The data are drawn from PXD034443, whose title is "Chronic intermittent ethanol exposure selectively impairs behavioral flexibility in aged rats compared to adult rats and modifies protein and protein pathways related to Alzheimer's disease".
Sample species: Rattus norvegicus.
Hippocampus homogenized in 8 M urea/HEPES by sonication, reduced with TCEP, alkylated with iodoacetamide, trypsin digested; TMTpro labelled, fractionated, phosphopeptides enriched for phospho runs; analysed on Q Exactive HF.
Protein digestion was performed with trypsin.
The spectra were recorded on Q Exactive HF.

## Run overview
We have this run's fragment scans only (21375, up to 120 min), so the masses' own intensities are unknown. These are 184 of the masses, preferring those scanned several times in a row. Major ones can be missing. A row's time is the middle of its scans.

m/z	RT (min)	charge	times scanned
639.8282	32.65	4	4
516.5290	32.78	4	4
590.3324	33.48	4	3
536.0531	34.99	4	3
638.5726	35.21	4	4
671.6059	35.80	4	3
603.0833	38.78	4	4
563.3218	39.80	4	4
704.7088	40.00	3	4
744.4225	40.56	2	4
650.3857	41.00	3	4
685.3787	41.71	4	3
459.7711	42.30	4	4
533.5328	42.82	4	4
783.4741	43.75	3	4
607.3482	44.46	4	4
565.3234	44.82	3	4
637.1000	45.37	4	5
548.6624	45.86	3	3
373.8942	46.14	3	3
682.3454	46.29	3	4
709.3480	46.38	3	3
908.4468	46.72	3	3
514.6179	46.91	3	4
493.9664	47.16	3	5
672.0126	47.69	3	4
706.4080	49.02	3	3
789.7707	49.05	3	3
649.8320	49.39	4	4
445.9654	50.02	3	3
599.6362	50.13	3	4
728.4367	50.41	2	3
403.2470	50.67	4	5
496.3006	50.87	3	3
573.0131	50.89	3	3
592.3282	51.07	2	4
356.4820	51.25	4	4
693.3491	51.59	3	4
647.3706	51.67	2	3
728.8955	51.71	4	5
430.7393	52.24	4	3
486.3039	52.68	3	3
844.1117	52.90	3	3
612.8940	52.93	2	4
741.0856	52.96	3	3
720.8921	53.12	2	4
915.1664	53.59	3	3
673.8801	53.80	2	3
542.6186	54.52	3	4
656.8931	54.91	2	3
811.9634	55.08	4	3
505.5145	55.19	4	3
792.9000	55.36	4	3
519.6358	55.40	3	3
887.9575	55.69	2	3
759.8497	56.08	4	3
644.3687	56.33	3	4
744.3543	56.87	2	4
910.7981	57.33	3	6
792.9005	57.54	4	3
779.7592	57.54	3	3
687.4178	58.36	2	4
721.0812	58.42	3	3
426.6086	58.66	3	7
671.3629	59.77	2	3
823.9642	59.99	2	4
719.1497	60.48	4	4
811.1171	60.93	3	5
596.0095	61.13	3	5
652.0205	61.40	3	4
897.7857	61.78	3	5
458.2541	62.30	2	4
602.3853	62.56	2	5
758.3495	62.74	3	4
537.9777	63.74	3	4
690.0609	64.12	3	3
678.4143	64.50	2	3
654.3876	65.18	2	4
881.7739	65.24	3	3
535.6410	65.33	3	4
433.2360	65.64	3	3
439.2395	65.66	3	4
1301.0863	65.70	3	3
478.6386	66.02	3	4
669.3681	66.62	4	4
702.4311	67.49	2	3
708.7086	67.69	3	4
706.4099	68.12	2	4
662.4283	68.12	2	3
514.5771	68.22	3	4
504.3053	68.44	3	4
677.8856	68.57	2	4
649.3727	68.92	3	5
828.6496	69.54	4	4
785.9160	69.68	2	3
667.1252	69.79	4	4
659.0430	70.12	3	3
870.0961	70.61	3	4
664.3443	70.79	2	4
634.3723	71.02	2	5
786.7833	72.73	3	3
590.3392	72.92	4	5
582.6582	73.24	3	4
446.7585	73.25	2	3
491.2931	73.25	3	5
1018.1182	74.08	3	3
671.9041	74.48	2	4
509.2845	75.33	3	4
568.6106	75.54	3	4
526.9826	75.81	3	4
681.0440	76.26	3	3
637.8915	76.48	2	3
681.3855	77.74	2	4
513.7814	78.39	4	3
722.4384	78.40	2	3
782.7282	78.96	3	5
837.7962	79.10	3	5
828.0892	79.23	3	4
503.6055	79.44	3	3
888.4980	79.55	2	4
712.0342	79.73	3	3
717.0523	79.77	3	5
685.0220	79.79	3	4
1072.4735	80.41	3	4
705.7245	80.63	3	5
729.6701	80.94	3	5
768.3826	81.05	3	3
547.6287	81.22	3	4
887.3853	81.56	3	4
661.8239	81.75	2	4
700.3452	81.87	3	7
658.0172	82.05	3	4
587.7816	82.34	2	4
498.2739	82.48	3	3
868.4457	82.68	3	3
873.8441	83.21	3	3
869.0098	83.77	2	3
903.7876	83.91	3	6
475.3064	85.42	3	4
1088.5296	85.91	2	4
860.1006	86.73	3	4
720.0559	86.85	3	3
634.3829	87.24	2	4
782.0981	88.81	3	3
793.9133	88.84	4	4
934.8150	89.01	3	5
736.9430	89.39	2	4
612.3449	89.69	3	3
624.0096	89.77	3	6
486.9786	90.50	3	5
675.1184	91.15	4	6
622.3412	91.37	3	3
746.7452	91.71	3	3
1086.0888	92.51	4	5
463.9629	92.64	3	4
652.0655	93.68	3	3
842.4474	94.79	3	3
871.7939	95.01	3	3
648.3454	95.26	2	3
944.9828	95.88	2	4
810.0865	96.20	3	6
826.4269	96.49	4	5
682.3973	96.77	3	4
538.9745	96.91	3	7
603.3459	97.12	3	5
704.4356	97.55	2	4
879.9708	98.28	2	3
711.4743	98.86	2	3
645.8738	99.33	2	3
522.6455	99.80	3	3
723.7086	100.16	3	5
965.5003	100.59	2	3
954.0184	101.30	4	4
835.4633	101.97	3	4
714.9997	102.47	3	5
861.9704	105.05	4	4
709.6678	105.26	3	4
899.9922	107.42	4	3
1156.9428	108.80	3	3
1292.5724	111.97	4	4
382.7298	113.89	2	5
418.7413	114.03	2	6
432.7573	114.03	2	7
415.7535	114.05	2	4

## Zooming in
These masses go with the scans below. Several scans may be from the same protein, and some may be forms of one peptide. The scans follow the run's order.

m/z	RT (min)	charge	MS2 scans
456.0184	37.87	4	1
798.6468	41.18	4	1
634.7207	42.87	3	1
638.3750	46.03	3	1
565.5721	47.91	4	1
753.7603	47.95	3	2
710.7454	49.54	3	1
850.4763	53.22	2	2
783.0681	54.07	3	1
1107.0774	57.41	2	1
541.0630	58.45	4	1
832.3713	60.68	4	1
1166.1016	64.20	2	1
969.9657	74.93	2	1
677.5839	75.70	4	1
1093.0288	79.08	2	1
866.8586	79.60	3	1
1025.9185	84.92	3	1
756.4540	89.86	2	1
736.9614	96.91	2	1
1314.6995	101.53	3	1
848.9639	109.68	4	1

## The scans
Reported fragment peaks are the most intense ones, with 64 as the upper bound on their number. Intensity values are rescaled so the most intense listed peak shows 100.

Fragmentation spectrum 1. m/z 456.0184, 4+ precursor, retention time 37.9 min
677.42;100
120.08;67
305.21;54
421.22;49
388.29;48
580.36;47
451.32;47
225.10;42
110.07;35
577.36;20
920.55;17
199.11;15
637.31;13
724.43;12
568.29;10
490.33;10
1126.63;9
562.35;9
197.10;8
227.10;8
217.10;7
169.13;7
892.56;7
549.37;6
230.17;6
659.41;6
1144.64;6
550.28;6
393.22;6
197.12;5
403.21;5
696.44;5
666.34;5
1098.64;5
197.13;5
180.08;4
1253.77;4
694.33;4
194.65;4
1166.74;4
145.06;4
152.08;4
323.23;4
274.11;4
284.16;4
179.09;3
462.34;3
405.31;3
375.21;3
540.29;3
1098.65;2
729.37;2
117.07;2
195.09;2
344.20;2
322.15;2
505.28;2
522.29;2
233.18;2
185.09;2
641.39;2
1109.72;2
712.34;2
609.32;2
Identified fragments: 110.07 imm H; 117.07 internal SG-CO; 120.08 imm F; 145.06 internal SG; 169.13 internal PV-CO; 185.09 internal SP; 197.10 a2; 197.13 internal PV; 199.11 internal PE-CO; 225.10 b2; 227.10 internal PE; 284.16 internal SPV; 305.21 whole tag; 322.15 b3; 344.20 internal PVF; 393.22 a4; 403.21 b4-H2O; 421.22 b4; 451.32 y1; 462.34 internal GK(+304.21)-CO; 490.33 internal GK(+304.21); 540.29 a5; 550.28 b5-H2O; 562.35 y2-H2O; 568.29 b5; 577.36 internal SGK(+304.21); 580.36 y2; 637.31 b6-H2O; 659.41 y3-H2O; 677.42 y3; 694.33 b7-H2O; 712.34 b7; 724.43 internal FSGK(+304.21); 920.55 internal PVFSGK(+304.21); 1109.72 y4; 1126.63 b8-H2O; 1144.64 b8; 1166.74 y5; 1253.77 y6
Possible peptides:
1. HSPVFSGK(+304.21)PEK(+304.21), very high
Protein: Ankyrin 2 (Ank2, F1M5N3)

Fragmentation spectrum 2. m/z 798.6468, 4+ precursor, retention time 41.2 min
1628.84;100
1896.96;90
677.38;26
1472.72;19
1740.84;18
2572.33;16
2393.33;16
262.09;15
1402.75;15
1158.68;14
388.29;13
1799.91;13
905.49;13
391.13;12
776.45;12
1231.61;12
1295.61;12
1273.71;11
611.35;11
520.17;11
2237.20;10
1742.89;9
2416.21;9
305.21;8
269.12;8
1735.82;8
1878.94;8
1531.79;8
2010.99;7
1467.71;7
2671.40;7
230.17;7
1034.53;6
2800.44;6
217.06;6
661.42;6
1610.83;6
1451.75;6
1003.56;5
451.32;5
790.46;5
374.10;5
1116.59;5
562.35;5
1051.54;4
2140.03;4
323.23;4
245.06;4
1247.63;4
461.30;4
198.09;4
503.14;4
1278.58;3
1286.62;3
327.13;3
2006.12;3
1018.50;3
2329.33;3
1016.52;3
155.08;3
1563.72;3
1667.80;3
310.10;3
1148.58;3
Identified fragments: 155.08 internal PG; 198.09 b2-CH4SO; 245.06 b2-NH3; 262.09 b2; 269.12 internal PGN; 305.21 whole tag; 327.13 b3-CH4SO; 374.10 b3-NH3; 391.13 b3; 451.32 y1; 503.14 b4-NH3; 520.17 b4; 562.35 internal K(+304.21)E; 611.35 y2; 661.42 internal EVK(+304.21); 677.38 internal K(+304.21)ED; 776.45 internal VK(+304.21)ED; 790.46 internal EEVK(+304.21); 1018.50 internal PEEDK(+304.21)D; 1051.54 b6; 1116.59 b7-CH4SO; 1158.68 y4; 1231.61 b8-CH4SO; 1273.71 y5; 1278.58 b8-NH3; 1295.61 b8; 1402.75 y6; 1531.79 y7; 1563.72 b11; 1610.83 y8-H2O; 1628.84 y8; 1742.89 y9; 1799.91 y10; 1878.94 y11-H2O; 1896.96 y11
Possible peptides:
1. M(+15.99)NEEVK(+304.21)EDPGNPEEDK(+304.21)DC(+57.02)K(+304.21), very high
Protein: Ankyrin 2 (Ank2, F1M5N3)

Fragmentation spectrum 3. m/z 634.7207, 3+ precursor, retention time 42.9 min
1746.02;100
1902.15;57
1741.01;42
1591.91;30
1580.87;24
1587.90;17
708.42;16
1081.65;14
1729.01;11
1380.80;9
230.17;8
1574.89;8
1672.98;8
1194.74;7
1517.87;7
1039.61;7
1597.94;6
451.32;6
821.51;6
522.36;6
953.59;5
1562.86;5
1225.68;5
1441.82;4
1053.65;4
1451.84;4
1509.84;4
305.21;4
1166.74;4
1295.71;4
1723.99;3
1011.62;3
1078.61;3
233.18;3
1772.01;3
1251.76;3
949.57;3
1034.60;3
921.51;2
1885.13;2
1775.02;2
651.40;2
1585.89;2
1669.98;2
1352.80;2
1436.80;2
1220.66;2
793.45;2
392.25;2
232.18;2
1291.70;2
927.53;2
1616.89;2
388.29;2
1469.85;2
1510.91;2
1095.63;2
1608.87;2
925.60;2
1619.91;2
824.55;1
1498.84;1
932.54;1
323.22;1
Identified fragments: 305.21 whole tag; 392.25 b1; 451.32 y1; 522.36 y2; 651.40 y3; 708.42 y4; 821.51 y5; 824.55 b2; 925.60 a3; 932.54 y6-NH3; 949.57 y6; 953.59 b3; 1053.65 a4; 1078.61 y7; 1081.65 b4; 1166.74 a5; 1194.74 b5; 1251.76 b6; 1352.80 a7; 1380.80 b7; 1451.84 b8; 1510.91 y8; 1902.15 parent
Possible peptides:
1. (+304.21)-SK(+304.21)EQIGEAK(+304.21), very high
Protein: Ankyrin 2 (Ank2, F1M5N3)

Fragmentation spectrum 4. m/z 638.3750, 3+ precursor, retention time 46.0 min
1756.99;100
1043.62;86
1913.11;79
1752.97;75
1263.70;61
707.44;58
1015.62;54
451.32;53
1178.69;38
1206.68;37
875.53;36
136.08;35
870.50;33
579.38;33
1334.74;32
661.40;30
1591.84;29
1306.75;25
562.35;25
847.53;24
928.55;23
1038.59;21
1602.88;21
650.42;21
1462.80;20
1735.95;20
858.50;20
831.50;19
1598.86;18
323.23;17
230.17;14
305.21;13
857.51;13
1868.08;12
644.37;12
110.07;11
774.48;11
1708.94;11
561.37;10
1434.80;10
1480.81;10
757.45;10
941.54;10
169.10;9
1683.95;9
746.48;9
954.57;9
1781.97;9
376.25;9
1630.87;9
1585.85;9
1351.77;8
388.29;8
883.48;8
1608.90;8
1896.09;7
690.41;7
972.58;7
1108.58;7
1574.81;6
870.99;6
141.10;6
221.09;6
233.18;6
Identified fragments: 136.08 imm Y; 141.10 internal PA-CO; 169.10 internal PA; 221.09 internal YG; 305.21 whole tag; 451.32 y1; 561.37 y2-H2O; 562.35 y2-NH3; 579.38 y2; 644.37 b3-NH3; 650.42 y3; 661.40 b3; 690.41 y4-NH3; 707.44 y4; 746.48 a4; 757.45 b4-NH3; 774.48 b4; 847.53 a5; 857.51 b5-H2O; 858.50 b5-NH3; 870.50 y5; 875.53 b5; 941.54 y6; 954.57 b6-H2O; 972.58 b6; 1015.62 a7; 1038.59 y7; 1043.62 b7; 1178.69 a8; 1206.68 b8; 1263.70 b9; 1306.75 a10; 1334.74 b10; 1434.80 y11-H2O; 1462.80 b11; 1913.11 parent
Possible peptides:
1. (+304.21)-RAEITPAYGAQK(+304.21), very high
Protein: Growth hormone-inducible transmembrane protein (Ghitm, Q5XIA8)

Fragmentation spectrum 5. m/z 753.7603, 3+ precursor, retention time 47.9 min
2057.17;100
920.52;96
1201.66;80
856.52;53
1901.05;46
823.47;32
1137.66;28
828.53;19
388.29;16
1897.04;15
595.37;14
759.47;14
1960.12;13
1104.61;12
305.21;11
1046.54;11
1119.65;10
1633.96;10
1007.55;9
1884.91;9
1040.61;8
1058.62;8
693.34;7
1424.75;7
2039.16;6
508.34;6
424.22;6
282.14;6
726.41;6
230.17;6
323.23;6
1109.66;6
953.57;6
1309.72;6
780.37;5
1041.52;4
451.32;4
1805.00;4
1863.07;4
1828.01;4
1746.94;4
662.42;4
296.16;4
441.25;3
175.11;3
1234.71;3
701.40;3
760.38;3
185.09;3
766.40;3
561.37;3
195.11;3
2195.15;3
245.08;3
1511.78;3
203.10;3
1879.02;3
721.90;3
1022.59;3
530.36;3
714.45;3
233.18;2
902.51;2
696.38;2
Identified fragments: 175.11 a2; 185.09 b2-H2O; 195.11 internal PP; 203.10 b2; 282.14 b3-H2O; 296.16 internal TPP; 305.21 whole tag; 424.22 internal PPTQ; 451.32 y1; 508.34 y2; 530.36 internal K(+304.21)P; 561.37 internal QK(+304.21); 595.37 y3; 662.42 internal TQK(+304.21); 714.45 internal K(+304.21)PPS; 726.41 y4; 759.47 internal PTQK(+304.21); 823.47 y5; 856.52 internal PPTQK(+304.21); 902.51 y6-H2O; 920.52 y6; 953.57 internal PPTQK(+304.21)P; 1007.55 y7; 1040.61 b7-H2O; 1058.62 b7; 1104.61 y8; 1137.66 b8-H2O; 1201.66 y9; 1234.71 b9-H2O; 1633.96 y10; 1863.07 y12; 1960.12 y13; 2039.16 y14-H2O; 2057.17 y14
Possible peptides:
1. TTPPTQK(+304.21)PPSPPMSGK(+304.21), very high
Protein: RCG22366, isoform CRA_b (Abi2, A6IPC6)

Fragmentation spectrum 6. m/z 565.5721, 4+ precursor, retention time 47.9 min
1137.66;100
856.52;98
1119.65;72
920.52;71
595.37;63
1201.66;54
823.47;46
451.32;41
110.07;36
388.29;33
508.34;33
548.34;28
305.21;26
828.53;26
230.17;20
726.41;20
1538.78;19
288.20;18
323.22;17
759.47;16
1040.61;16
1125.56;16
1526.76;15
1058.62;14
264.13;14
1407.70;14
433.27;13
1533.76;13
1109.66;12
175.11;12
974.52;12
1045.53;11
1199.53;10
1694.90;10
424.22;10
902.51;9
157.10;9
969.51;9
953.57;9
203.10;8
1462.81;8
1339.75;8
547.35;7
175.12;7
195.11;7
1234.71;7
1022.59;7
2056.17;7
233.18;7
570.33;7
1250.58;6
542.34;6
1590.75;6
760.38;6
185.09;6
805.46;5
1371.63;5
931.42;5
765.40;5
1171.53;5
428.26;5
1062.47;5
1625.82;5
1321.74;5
Same neutral mass as scan 5, at another charge and at about the same time. The peaks in common include that scan's b7, y1, y2, y3, y4, y5, y6 and y9.
Identified fragments: 175.11 a2; 185.09 b2-H2O; 195.11 internal PP; 203.10 b2; 305.21 whole tag; 424.22 internal PPTQ; 451.32 y1; 508.34 y2; 595.37 y3; 726.41 y4; 759.47 internal PTQK(+304.21); 805.46 y5-H2O; 823.47 y5; 856.52 internal PPTQK(+304.21); 902.51 y6-H2O; 920.52 y6; 953.57 internal PPTQK(+304.21)P; 1040.61 b7-H2O; 1058.62 b7; 1137.66 b8-H2O; 1201.66 y9; 1234.71 b9-H2O; 1321.74 b10-H2O; 1339.75 b10
Possible peptides:
1. TTPPTQK(+304.21)PPSPPMSGK(+304.21), very high
Protein: RCG22366, isoform CRA_b (Abi2, A6IPC6)

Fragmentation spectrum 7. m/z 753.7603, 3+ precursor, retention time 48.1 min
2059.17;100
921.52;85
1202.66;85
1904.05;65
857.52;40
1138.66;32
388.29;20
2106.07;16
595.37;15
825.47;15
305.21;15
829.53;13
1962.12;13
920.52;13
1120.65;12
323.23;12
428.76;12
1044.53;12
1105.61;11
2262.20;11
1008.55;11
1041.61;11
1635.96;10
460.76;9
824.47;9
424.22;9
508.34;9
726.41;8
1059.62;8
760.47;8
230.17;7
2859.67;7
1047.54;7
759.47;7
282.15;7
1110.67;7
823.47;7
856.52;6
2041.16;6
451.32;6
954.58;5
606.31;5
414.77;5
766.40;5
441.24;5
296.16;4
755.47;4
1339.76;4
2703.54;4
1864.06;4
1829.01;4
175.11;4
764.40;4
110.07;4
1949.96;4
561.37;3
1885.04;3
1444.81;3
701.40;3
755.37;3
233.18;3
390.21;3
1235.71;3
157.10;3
The same precursor as scan 5 and at about the same time. Shared peaks include that scan's y1, y2, y3, y4, y5 and y6.
Identified fragments: 175.11 a2; 282.15 b3-H2O; 305.21 whole tag; 451.32 y1; 460.76 y6++; 508.34 y2; 595.37 y3; 726.41 y4; 823.47 y5; 920.52 y6; 1339.76 b10
Possible peptides:
1. TTPPTQK(+304.21)PPSPPMSGK(+304.21), high
Protein: RCG22366, isoform CRA_b (Abi2, A6IPC6)

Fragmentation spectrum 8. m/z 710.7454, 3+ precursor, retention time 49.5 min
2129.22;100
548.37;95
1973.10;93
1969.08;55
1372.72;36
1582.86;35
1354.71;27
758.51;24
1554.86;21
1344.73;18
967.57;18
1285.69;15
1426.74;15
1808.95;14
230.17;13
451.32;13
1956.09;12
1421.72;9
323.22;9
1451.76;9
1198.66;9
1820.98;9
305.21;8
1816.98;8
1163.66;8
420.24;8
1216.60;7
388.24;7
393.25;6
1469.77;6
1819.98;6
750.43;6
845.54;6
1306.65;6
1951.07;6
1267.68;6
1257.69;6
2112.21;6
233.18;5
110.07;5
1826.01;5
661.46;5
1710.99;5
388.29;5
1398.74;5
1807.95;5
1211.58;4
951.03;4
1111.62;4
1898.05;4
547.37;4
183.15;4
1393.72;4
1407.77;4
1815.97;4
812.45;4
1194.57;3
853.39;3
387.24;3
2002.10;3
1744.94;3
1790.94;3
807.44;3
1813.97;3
Identified fragments: 305.21 whole tag; 420.24 b1; 451.32 y1; 548.37 y2; 661.46 y3; 758.51 y4; 845.54 y5; 967.57 b3; 1111.62 b5; 1163.66 y9; 1198.66 b6; 1257.69 a7; 1267.68 b7-H2O; 1285.69 b7; 1344.73 a8; 1354.71 b8-H2O; 1372.72 b8; 1451.76 b9-H2O; 1469.77 b9; 1554.86 a10; 1582.86 b10; 1710.99 y11
Possible peptides:
1. (+304.21)-DK(+304.21)DSGSSSPLPK(+304.21), very high
Protein: Glucocorticoid-induced transcript 1 protein (Glcci1, A0A0G2JU60)

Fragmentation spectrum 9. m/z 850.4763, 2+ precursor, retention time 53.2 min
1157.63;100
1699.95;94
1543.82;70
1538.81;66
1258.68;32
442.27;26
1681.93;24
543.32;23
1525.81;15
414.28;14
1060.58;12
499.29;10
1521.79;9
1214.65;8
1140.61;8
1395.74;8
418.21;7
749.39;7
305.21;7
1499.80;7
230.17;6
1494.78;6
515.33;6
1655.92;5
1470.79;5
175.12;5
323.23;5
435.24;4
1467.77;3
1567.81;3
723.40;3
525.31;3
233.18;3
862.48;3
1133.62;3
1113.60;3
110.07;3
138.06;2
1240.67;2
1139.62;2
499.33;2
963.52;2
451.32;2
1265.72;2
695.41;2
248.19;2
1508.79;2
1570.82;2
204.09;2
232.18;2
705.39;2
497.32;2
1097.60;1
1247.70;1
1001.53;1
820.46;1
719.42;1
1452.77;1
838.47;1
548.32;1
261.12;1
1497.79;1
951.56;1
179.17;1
Identified fragments: 110.07 imm H; 175.12 y1; 261.12 internal PY; 305.21 whole tag; 414.28 a1; 418.21 y3-NH3; 435.24 y3; 442.27 b1; 515.33 a2; 525.31 b2-H2O; 543.32 b2; 548.32 y4; 719.42 b4-H2O; 749.39 y7; 820.46 b5-H2O; 838.47 b5; 862.48 y8; 951.56 b6; 963.52 y9; 1060.58 y10; 1139.62 y11-H2O; 1140.61 y11-NH3; 1157.63 y11; 1240.67 y12-H2O; 1247.70 b10-H2O; 1258.68 y12; 1265.72 b10; 1699.95 parent
Possible peptides:
1. (+304.21)-HTPPTIGGSLPYR, very high
Protein: RCG22366, isoform CRA_b (Abi2, A6IPC6)

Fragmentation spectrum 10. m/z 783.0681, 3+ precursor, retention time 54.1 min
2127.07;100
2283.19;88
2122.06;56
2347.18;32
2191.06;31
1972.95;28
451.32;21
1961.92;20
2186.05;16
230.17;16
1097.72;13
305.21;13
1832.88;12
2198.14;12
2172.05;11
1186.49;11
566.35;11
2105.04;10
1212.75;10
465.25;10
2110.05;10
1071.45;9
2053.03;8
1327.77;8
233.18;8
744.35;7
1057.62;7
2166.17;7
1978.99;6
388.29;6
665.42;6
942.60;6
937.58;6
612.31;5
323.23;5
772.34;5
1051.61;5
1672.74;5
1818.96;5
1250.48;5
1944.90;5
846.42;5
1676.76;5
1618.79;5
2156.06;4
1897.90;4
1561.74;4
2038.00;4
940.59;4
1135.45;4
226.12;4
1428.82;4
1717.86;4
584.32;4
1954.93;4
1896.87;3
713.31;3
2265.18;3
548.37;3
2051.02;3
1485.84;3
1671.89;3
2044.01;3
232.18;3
Identified fragments: 305.21 whole tag; 451.32 y1; 465.25 b1; 566.35 y2; 584.32 a2; 612.31 b2; 665.42 y3; 744.35 a3; 772.34 b3; 1071.45 b6-CH4SO; 1097.72 y4; 1135.45 b6; 1186.49 b7-CH4SO; 1212.75 y5; 1250.48 b7; 1327.77 y6; 1428.82 y7; 1618.79 b8-CH4SO; 1671.89 y9-CH4SO; 1717.86 b9-CH4SO; 1818.96 y10-CH4SO; 1832.88 b10-CH4SO; 1896.87 b10; 2347.18 parent
Possible peptides:
1. (+304.21)-C(+57.02)FC(+57.02)M(+15.99)TDDK(+304.21)VDK(+304.21), very high
Protein: Ankyrin 2 (Ank2, F1M5N3)

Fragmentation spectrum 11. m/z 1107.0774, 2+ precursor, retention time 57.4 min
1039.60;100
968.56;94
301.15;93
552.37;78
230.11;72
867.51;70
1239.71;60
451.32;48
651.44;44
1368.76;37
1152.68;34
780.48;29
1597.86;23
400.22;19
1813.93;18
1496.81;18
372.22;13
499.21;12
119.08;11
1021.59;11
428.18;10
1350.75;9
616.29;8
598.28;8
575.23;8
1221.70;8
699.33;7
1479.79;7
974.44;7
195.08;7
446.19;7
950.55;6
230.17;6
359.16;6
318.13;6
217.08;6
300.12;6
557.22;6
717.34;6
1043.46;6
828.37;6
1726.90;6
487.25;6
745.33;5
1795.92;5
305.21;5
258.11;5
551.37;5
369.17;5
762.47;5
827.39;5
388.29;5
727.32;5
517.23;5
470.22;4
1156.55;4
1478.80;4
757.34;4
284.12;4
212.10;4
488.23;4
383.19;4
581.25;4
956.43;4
Identified fragments: 212.10 b2-H2O; 217.08 internal SE; 230.11 b2; 258.11 internal QE; 284.12 b3-NH3; 300.12 internal SET-H2O; 301.15 b3; 305.21 whole tag; 318.13 internal SET; 359.16 internal ETQ; 372.22 a4; 383.19 b4-NH3; 400.22 b4; 446.19 internal SETQ; 451.32 y1; 470.22 b5-NH3; 487.25 b5; 552.37 y2; 598.28 b6-H2O; 616.29 b6; 651.44 y3; 699.33 b7-H2O; 717.34 b7; 762.47 y4-H2O; 780.48 y4; 827.39 b8-H2O; 828.37 b8-NH3; 867.51 y5; 950.55 y6-H2O; 956.43 b9-H2O; 968.56 y6; 974.44 b9; 1021.59 y7-H2O; 1039.60 y7; 1043.46 b10-H2O; 1152.68 y8; 1156.55 b11-H2O; 1221.70 y9-H2O; 1239.71 y9; 1350.75 y10-H2O; 1368.76 y10; 1478.80 y11-H2O; 1479.79 y11-NH3; 1496.81 y11; 1597.86 y12; 1726.90 y13; 1795.92 y14-H2O; 1813.93 y14
Possible peptides:
1. TQAVSETQESLATSEVTK(+304.21), very high
Protein: Ankyrin 2 (Ank2, F1M5N3)

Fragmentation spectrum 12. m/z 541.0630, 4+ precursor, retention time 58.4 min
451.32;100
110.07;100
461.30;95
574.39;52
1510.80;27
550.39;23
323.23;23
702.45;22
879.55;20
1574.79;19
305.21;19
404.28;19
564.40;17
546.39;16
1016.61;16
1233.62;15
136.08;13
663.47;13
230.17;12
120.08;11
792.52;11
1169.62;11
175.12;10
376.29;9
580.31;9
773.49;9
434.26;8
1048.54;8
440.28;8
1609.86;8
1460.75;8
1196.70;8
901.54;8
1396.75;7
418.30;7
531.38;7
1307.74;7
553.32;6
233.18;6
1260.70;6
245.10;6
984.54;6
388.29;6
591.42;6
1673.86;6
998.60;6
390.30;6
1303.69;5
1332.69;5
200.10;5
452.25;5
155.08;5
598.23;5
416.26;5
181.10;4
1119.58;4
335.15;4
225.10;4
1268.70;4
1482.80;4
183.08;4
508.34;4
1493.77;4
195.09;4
Identified fragments: 110.07 imm H; 200.10 internal QA; 225.10 internal HS; 245.10 internal PM(+15.99); 305.21 whole tag; 376.29 a1; 404.28 b1; 451.32 y1; 461.30 b2; 546.39 a3; 550.39 y2; 574.39 b3; 598.23 internal PM(+15.99)HSE; 663.47 y3; 702.45 b4; 773.49 b5; 792.52 y4; 879.55 y5; 901.54 b6; 998.60 b7; 1016.61 y6; 1196.70 y8-CH4SO; 1260.70 y8
Possible peptides:
1. (+304.21)-VGLQAQPM(+15.99)HSELVK(+304.21), very high
Protein: Ankyrin 2 (Ank2, F1M5N3)

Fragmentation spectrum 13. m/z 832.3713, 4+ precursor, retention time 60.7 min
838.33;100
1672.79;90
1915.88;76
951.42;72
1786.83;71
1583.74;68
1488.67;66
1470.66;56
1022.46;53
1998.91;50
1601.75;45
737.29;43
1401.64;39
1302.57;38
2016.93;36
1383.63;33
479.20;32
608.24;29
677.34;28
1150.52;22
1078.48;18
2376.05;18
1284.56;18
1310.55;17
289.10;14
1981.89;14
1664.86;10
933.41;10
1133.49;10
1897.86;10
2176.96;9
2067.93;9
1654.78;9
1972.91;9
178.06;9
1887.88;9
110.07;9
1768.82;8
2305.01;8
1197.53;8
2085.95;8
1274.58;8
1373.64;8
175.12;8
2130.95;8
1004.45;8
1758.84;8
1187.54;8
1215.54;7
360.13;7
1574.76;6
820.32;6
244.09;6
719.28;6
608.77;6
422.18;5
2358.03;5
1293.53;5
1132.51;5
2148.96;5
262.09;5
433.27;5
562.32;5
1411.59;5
Identified fragments: 110.07 imm H; 175.12 y1; 244.09 internal NE; 262.09 internal TC(+57.02); 289.10 internal C(+57.02)Q; 360.13 internal C(+57.02)QA; 422.18 y3; 433.27 b1; 479.20 y4; 562.32 b2; 608.24 y5; 677.34 b3; 719.28 y6-H2O; 737.29 y6; 820.32 y7-H2O; 838.33 y7; 933.41 y8-H2O; 951.42 y8; 1004.45 y9-H2O; 1022.46 y9; 1078.48 b7; 1132.51 y10-H2O; 1133.49 y10-NH3; 1150.52 y10; 1187.54 a8; 1197.53 b8-H2O; 1215.54 b8; 1274.58 a9; 1284.56 b9-H2O; 1293.53 y11-NH3; 1302.57 b9; 1310.55 y11; 1373.64 a10; 1383.63 b10-H2O; 1401.64 b10; 1411.59 y12; 1470.66 b11-H2O; 1488.67 b11; 1583.74 b12-H2O; 1601.75 b12; 1654.78 b13-H2O; 1672.79 b13; 1758.84 a14; 1768.82 b14-H2O; 1786.83 b14; 1887.88 a15; 1897.86 b15-H2O; 1915.88 b15; 1998.91 b16-H2O; 2016.93 b16; 2148.96 a17; 2176.96 b17; 2305.01 b18; 2358.03 b19-H2O; 2376.05 b19
Possible peptides:
1. (+304.21)-QEDC(+57.02)PGSHSVSLANETC(+57.02)QALTEEGSC(+57.02)R, very high
Protein: Ankyrin 2 (Ank2, F1M5N3)

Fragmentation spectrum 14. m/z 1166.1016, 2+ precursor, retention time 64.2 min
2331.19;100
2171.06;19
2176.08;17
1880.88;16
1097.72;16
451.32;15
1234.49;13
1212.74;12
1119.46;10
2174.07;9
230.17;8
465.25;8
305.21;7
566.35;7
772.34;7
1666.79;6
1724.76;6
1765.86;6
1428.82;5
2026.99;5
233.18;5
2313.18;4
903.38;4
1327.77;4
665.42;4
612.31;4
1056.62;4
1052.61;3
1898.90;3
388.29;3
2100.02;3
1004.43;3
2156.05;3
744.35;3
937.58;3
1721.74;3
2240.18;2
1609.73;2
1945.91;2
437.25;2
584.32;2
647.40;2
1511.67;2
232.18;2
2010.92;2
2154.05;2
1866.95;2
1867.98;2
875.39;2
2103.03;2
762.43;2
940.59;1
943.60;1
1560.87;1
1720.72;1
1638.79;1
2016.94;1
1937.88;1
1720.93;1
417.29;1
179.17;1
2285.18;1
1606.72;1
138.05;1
Against scan 10, this peptide measures about 15.99 Da lighter. Recurring here: that scan's b3, y1, y2, y3, y4, y5, y6 and y7. Shifted by that mass: scan 10's b6 to 1119.46, b7 to 1234.49, b10 to 1880.88.
Identified fragments: 305.21 whole tag; 437.25 a1; 451.32 y1; 465.25 b1; 566.35 y2; 584.32 a2; 612.31 b2; 647.40 y3-H2O; 665.42 y3; 744.35 a3; 762.43 internal DDK(+304.21)V; 772.34 b3; 875.39 a4; 903.38 b4; 1004.43 b5; 1097.72 y4; 1119.46 b6; 1212.74 y5; 1234.49 b7; 1327.77 y6; 1428.82 y7; 1638.79 a8; 1666.79 b8; 1765.86 b9; 1866.95 y10; 1880.88 b10; 2331.19 parent
Possible peptides:
1. (+304.21)-C(+57.02)FC(+57.02)MTDDK(+304.21)VDK(+304.21), very high
Protein: Ankyrin 2 (Ank2, F1M5N3)

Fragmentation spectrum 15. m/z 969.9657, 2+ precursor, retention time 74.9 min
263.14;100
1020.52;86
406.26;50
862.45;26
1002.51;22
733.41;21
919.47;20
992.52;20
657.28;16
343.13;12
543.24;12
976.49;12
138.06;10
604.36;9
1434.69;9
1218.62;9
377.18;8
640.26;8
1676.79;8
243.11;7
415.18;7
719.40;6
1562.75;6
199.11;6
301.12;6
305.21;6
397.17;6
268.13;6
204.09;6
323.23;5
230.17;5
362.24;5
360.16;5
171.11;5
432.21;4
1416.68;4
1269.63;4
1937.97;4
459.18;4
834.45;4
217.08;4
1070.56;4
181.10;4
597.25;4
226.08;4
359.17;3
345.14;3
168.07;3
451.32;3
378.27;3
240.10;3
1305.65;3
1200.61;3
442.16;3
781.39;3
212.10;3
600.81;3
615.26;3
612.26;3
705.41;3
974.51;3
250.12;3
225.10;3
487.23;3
Identified fragments: 171.11 internal PT-CO; 181.10 internal PT-H2O; 199.11 internal PT; 212.10 internal NP; 217.08 internal SE; 243.11 internal QN; 263.14 y2; 305.21 whole tag; 345.14 internal SEQ; 359.17 y3-H2O; 360.16 y3-NH3; 377.18 y3; 378.27 a1; 406.26 b1; 415.18 internal PTSE; 459.18 internal SEQN; 487.23 y4-H2O; 543.24 internal PTSEQ; 604.36 b3; 615.26 internal PTEEGT; 657.28 internal PTSEQN; 705.41 a4; 733.41 b4; 834.45 a5; 862.45 b5; 919.47 b6; 992.52 a7; 1002.51 b7-H2O; 1020.52 b7; 1200.61 b9-H2O; 1218.62 b9; 1305.65 b10; 1416.68 b11-H2O; 1434.69 b11; 1562.75 b12; 1676.79 b13
Possible peptides:
1. (+304.21)-TPTEEGTPTSEQNPF, very high
Protein: Ankyrin 2 (Ank2, F1M5N3)

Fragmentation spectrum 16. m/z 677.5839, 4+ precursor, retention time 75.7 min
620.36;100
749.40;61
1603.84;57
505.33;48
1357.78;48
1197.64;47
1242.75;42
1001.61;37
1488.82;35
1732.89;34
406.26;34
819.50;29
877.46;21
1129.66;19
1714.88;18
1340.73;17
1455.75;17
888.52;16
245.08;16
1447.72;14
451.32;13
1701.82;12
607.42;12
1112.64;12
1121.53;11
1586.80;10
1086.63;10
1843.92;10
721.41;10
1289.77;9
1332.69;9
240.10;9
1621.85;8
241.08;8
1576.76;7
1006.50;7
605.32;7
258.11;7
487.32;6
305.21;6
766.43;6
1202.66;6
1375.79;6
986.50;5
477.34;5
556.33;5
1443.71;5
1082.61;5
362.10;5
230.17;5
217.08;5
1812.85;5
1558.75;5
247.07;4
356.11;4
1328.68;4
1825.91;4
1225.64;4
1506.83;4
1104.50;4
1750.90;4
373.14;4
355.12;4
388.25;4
Identified fragments: 217.08 internal DE-CO; 240.10 internal EQ-H2O; 245.08 internal DE; 247.07 internal DM; 258.11 internal EQ; 305.21 whole tag; 355.12 internal DEQ-H2O; 362.10 internal DMD; 373.14 internal DEQ; 406.26 b1; 451.32 y1; 477.34 a2; 487.32 b2-H2O; 505.33 b2; 605.32 y7-H2O++; 607.42 y2; 620.36 b3; 721.41 a4; 749.40 b4; 819.50 y4; 877.46 b5; 888.52 y5-H3PO4; 986.50 y5; 1001.61 y6-H3PO4; 1006.50 b6; 1104.50 b7-NH3; 1121.53 b7; 1129.66 y7-H3PO4; 1242.75 y8-H3PO4; 1340.73 y8; 1357.78 y9-H3PO4; 1455.75 y9; 1488.82 y10-H3PO4; 1586.80 y10; 1603.84 y11-H3PO4; 1701.82 y11; 1732.89 y12-H3PO4; 1812.85 y12-H2O
Possible peptides:
1. (+304.21)-TVDEQEDMDLQIS(+79.97)PDRK(+304.21), very high
Protein: Ankyrin 2 (Ank2, F1M5N3)

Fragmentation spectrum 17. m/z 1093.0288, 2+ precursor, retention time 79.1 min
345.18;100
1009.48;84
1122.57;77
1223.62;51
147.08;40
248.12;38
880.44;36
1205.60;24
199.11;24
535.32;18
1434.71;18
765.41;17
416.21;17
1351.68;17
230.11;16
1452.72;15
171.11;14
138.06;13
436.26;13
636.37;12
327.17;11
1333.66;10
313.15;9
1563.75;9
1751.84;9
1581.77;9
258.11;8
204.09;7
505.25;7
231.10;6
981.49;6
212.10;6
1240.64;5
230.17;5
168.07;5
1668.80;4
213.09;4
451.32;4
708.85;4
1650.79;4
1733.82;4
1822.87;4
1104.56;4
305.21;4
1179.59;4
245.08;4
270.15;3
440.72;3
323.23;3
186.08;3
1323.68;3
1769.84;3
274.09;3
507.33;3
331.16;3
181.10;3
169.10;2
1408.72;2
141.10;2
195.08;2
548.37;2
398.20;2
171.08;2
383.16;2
Identified fragments: 141.10 internal AP-CO; 147.08 y1; 169.10 internal AP; 171.11 internal PT-CO; 181.10 internal PT-H2O; 199.11 internal PT; 230.11 y2-H2O; 231.10 y2-NH3; 245.08 internal ED; 248.12 y2; 270.15 internal TAP; 305.21 whole tag; 313.15 internal TQT-H2O; 327.17 y3-H2O; 331.16 internal TQT; 345.18 y3; 398.20 y4-H2O; 416.21 y4; 436.26 b1; 507.33 a2; 535.32 b2; 636.37 b3; 765.41 b4; 880.44 b5; 981.49 a6; 1009.48 b6; 1104.56 b7-H2O; 1122.57 b7; 1205.60 b8-H2O; 1223.62 b8; 1323.68 a9; 1333.66 b9-H2O; 1351.68 b9; 1434.71 b10-H2O; 1452.72 b10; 1563.75 b11-H2O; 1581.77 b11; 1650.79 b12-H2O; 1668.80 b12; 1751.84 b13-H2O; 1769.84 b13; 1822.87 b14-H2O
Possible peptides:
1. (+304.21)-MVTEDEITQTESTAPTQ, very high
Protein: Large ribosomal subunit protein mL39 (Mrpl39, A6JL56)

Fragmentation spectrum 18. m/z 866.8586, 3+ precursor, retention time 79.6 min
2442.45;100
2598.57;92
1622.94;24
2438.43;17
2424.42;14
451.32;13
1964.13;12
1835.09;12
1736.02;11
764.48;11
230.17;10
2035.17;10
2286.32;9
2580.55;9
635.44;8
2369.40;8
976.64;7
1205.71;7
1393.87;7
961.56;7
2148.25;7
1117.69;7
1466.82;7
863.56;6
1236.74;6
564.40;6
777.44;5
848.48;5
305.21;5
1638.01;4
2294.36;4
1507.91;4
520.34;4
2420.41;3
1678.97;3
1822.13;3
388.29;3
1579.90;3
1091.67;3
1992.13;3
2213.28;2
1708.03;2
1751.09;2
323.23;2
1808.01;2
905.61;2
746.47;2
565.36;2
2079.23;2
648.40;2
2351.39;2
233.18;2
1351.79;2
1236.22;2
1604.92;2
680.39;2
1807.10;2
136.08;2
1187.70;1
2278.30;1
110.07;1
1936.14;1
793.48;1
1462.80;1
Identified fragments: 305.21 whole tag; 451.32 y1; 520.34 b2; 564.40 y2; 635.44 y3; 648.40 b3; 746.47 y4-H2O; 764.48 y4; 777.44 b4; 848.48 b5; 863.56 y5; 961.56 b6; 976.64 y6; 1091.67 y7; 1187.70 y8-H2O; 1205.71 y8; 1393.87 b7; 1507.91 b8; 1604.92 b9-H2O; 1622.94 b9; 1638.01 y9; 1708.03 a10; 1736.02 b10; 1751.09 y10; 1807.10 a11; 1822.13 y11; 1835.09 b11; 1936.14 a12; 1964.13 b12; 2035.17 b13; 2079.23 y13; 2148.25 b14; 2598.57 parent
Possible peptides:
1. SK(+304.21)QEALK(+304.21)NDLVEALK(+304.21), very high
Protein: F-actin-capping protein subunit beta (Capzb, Q5XI32)

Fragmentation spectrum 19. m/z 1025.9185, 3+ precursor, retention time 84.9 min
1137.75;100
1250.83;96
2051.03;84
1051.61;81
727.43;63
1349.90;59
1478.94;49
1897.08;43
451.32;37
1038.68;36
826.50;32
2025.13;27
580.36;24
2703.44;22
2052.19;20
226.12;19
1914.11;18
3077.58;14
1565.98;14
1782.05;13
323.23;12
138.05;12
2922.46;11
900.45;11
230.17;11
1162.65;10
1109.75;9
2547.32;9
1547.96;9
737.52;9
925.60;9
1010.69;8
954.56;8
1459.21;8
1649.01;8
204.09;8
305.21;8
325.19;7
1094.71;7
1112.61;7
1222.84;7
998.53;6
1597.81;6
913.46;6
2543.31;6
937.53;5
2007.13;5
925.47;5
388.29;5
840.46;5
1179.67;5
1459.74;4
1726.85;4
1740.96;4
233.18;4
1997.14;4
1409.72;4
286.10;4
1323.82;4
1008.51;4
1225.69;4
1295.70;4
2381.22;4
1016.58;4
Identified fragments: 226.12 internal QP; 305.21 whole tag; 325.19 internal PQV; 451.32 y1; 580.36 y2; 727.43 y3; 737.52 b1; 826.50 y4; 913.46 y13++; 925.60 b3; 937.53 y5-NH3; 954.56 y5; 1010.69 a4; 1038.68 b4; 1051.61 y6; 1109.75 a5; 1137.75 b5; 1162.65 y7-NH3; 1179.67 y7; 1222.84 a6; 1250.83 b6; 1349.90 b7; 1409.72 y9; 1478.94 b8; 1547.96 b9-H2O; 1565.98 b9; 1597.81 y11; 1649.01 b10-H2O; 1726.85 y12; 1782.05 b11; 1897.08 b12; 1997.14 a13; 2007.13 b13-H2O; 2025.13 b13
Possible peptides:
1. (+304.21)-K(+304.21)TSLVIVESTDDQPQVFEK(+304.21), very high
Protein: Ankyrin 2 (Ank2, F1M5N3)

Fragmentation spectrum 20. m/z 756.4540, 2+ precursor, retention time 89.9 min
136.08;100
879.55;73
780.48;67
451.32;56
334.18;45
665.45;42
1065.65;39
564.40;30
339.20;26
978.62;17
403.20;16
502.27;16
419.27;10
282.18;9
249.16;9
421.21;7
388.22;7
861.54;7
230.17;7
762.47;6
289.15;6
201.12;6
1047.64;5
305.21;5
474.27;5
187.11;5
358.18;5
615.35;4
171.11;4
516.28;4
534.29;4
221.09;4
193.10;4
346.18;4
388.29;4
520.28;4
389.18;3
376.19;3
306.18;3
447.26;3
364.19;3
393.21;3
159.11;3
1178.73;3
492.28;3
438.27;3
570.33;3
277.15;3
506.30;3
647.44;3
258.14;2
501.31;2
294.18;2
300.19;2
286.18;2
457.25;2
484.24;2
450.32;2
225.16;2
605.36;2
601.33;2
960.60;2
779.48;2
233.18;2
Identified fragments: 136.08 imm Y; 159.11 internal SV-CO; 171.11 b2; 187.11 internal SV; 193.10 internal GY-CO; 201.12 internal IS; 221.09 internal GY; 249.16 internal YI-CO; 277.15 internal YI; 282.18 internal ISV-H2O; 286.18 internal SVV; 300.19 internal ISV; 305.21 whole tag; 306.18 a3; 334.18 b3; 346.18 internal YIS-H2O; 364.19 internal YIS; 419.27 a4; 421.21 internal GYIS; 447.26 b4; 451.32 y1; 506.30 a5; 516.28 b5-H2O; 534.29 b5; 564.40 y2; 615.35 b6-H2O; 647.44 y3-H2O; 665.45 y3; 762.47 y4-H2O; 780.48 y4; 861.54 y5-H2O; 879.55 y5; 960.60 y6-H2O; 978.62 y6; 1047.64 y7-H2O; 1065.65 y7; 1178.73 y8
Possible peptides:
1. LGYISVVDTLK(+304.21), very high
Protein: Ankyrin 2 (Ank2, F1M5N3)

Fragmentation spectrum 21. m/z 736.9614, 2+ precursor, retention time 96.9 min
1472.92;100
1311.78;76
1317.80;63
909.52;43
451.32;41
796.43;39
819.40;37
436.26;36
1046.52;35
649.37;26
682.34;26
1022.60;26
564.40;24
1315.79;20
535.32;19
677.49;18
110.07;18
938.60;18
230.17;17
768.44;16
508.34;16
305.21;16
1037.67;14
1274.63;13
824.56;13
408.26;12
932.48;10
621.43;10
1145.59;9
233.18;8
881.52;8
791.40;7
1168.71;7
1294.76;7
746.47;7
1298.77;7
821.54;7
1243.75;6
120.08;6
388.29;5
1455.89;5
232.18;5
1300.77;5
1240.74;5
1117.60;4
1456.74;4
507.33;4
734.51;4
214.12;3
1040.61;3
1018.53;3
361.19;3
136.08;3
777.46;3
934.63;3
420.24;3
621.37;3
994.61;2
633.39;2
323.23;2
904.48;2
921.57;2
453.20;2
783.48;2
Identified fragments: 120.08 imm F; 305.21 whole tag; 361.19 internal VNF; 408.26 a1; 436.26 b1; 451.32 y1; 507.33 a2; 535.32 b2; 564.40 y2; 621.37 a3; 649.37 b3; 677.49 y3; 768.44 a4; 796.43 b4; 824.56 y4; 881.52 a5; 909.52 b5; 921.57 y5-NH3; 938.60 y5; 994.61 a6; 1022.60 b6; 1037.67 y6; 1472.92 parent
Possible peptides:
1. (+304.21)-MVNFLLK(+304.21), very high
Protein: Ankyrin 2 (Ank2, F1M5N3)

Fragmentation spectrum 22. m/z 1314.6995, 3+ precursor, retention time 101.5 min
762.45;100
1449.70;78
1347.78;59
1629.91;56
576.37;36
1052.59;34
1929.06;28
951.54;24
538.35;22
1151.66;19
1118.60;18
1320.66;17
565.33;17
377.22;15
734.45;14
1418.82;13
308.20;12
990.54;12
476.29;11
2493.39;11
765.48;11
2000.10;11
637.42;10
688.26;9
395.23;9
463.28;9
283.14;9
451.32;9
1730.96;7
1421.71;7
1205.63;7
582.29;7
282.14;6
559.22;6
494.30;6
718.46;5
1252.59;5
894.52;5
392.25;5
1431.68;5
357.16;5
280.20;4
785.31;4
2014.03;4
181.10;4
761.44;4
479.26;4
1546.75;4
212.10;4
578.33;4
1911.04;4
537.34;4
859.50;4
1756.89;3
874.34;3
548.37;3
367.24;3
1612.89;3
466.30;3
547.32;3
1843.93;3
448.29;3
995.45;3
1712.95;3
Identified fragments: 212.10 internal PN; 283.14 internal PNA; 308.20 internal PPL; 357.16 internal PMQ; 367.24 internal APVV; 392.25 b1; 395.23 internal PPLS; 451.32 y1; 463.28 b2; 479.26 internal PNAPV; 494.30 internal PPLSV; 538.35 y2; 548.37 a3; 559.22 internal PMQSD; 565.33 internal PPLSVA; 576.37 b3; 578.33 internal PNAPVV; 582.29 internal PTTPNA; 637.42 y3; 688.26 internal PMQSDE; 734.45 a4; 762.45 b4; 765.48 y4; 859.50 b5; 894.52 y5; 951.54 y6; 990.54 b6; 1052.59 y7; 1118.60 b7; 1151.66 y8; 1205.63 b8; 1320.66 b9; 1347.78 y10; 1418.82 y11; 1421.71 a10; 1431.68 b10-H2O; 1449.70 b10; 1546.75 b11; 1612.89 y13-NH3; 1629.91 y13; 1712.95 y14-H2O; 1730.96 y14; 1756.89 b13; 1843.93 b14; 1911.04 y16-H2O; 1929.06 y16; 2000.10 y17; 2014.03 b16; 2493.39 y22
Possible peptides:
1. (+304.21)-SALWPMQSDEPPLSVAPTTPNAPVVTGEQVSK(+304.21), very high
Protein: Ankyrin 2 (Ank2, F1M5N3)

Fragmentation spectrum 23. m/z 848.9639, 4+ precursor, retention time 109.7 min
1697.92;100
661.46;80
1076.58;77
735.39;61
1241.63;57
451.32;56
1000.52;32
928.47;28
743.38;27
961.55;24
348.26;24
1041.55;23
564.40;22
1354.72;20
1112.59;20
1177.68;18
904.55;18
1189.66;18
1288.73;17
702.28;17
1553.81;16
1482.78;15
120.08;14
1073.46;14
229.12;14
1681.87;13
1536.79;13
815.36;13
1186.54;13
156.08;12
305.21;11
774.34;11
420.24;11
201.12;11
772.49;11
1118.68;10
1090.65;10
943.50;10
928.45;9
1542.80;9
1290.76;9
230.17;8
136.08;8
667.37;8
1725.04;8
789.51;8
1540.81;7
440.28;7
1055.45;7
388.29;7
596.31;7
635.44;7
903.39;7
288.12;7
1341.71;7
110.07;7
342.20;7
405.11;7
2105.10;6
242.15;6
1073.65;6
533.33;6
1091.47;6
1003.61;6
Identified fragments: 305.21 whole tag; 342.20 internal DLI; 405.11 internal C(+57.02)ED; 420.24 b1; 451.32 y1; 533.33 b2; 564.40 y2; 661.46 y3; 702.28 internal PSLC(+57.02)ED; 735.39 b4; 772.49 y4-NH3; 789.51 y4; 904.55 y5; 961.55 b6; 1003.61 y6; 1076.58 b7; 1090.65 y7; 1177.68 y8; 1189.66 b8; 1288.73 b9; 1290.76 y9; 2105.10 y16
Possible peptides:
1. (+304.21)-N(+0.98)LSDLIDLVPSLC(+57.02)EDLLSSVDQPLK(+304.21), very high
Protein: F-actin-capping protein subunit beta (Capzb, Q5XI32)

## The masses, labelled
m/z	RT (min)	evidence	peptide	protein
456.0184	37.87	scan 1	HSPVFSGK(+304.21)PEK(+304.21)	Ank2
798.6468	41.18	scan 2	M(+15.99)NEEVK(+304.21)EDPGNPEEDK(+304.21)DC(+57.02)K(+304.21)	Ank2
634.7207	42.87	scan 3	(+304.21)-SK(+304.21)EQIGEAK(+304.21)	Ank2
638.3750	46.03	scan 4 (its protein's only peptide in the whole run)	(+304.21)-RAEITPAYGAQK(+304.21)	Ghitm (rests on one peptide)
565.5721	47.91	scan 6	TTPPTQK(+304.21)PPSPPMSGK(+304.21)	Abi2
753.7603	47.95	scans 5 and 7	TTPPTQK(+304.21)PPSPPMSGK(+304.21)	Abi2
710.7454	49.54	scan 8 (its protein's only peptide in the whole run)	(+304.21)-DK(+304.21)DSGSSSPLPK(+304.21)	Glcci1 (rests on one peptide)
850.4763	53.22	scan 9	(+304.21)-HTPPTIGGSLPYR	Abi2
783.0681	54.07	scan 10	(+304.21)-C(+57.02)FC(+57.02)M(+15.99)TDDK(+304.21)VDK(+304.21)	Ank2
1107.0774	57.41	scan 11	TQAVSETQESLATSEVTK(+304.21)	Ank2
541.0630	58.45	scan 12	(+304.21)-VGLQAQPM(+15.99)HSELVK(+304.21)	Ank2
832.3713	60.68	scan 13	(+304.21)-QEDC(+57.02)PGSHSVSLANETC(+57.02)QALTEEGSC(+57.02)R	Ank2
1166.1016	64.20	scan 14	(+304.21)-C(+57.02)FC(+57.02)MTDDK(+304.21)VDK(+304.21)	Ank2
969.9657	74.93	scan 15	(+304.21)-TPTEEGTPTSEQNPF	Ank2
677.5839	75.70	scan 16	(+304.21)-TVDEQEDMDLQIS(+79.97)PDRK(+304.21)	Ank2
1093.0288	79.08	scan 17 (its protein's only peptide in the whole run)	(+304.21)-MVTEDEITQTESTAPTQ	Mrpl39 (rests on one peptide)
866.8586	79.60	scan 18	SK(+304.21)QEALK(+304.21)NDLVEALK(+304.21)	Capzb
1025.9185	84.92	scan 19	(+304.21)-K(+304.21)TSLVIVESTDDQPQVFEK(+304.21)	Ank2
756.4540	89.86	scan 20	LGYISVVDTLK(+304.21)	Ank2
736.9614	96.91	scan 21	(+304.21)-MVNFLLK(+304.21)	Ank2
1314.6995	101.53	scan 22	(+304.21)-SALWPMQSDEPPLSVAPTTPNAPVVTGEQVSK(+304.21)	Ank2
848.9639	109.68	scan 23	(+304.21)-N(+0.98)LSDLIDLVPSLC(+57.02)EDLLSSVDQPLK(+304.21)	Capzb

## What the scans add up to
- Scans 1, 2, 3, 10, 11, 12, 13, 14, 15, 16, 19, 20, 21 and 22: 13 peptides of Ankyrin 2 (Ank2, F1M5N3). These scans cover residues 739-745, 800-810, 1157-1170, 1309-1319, 1823-1833, 2080-2096, 2219-2227, 2284-2310, 2323-2340, 2682-2700, 2960-2991, 3046-3060 and 3786-3804 of its 4017 residues.
- Scans 5, 6, 7 and 9: 2 peptides of RCG22366, isoform CRA_b (Abi2, A6IPC6). These scans cover residues 168-183 and 354-366 of its 507 residues.
- Scans 18 and 23: 2 peptides of F-actin-capping protein subunit beta (Capzb, Q5XI32). These scans cover residues 24-48 and 253-267 of its 272 residues.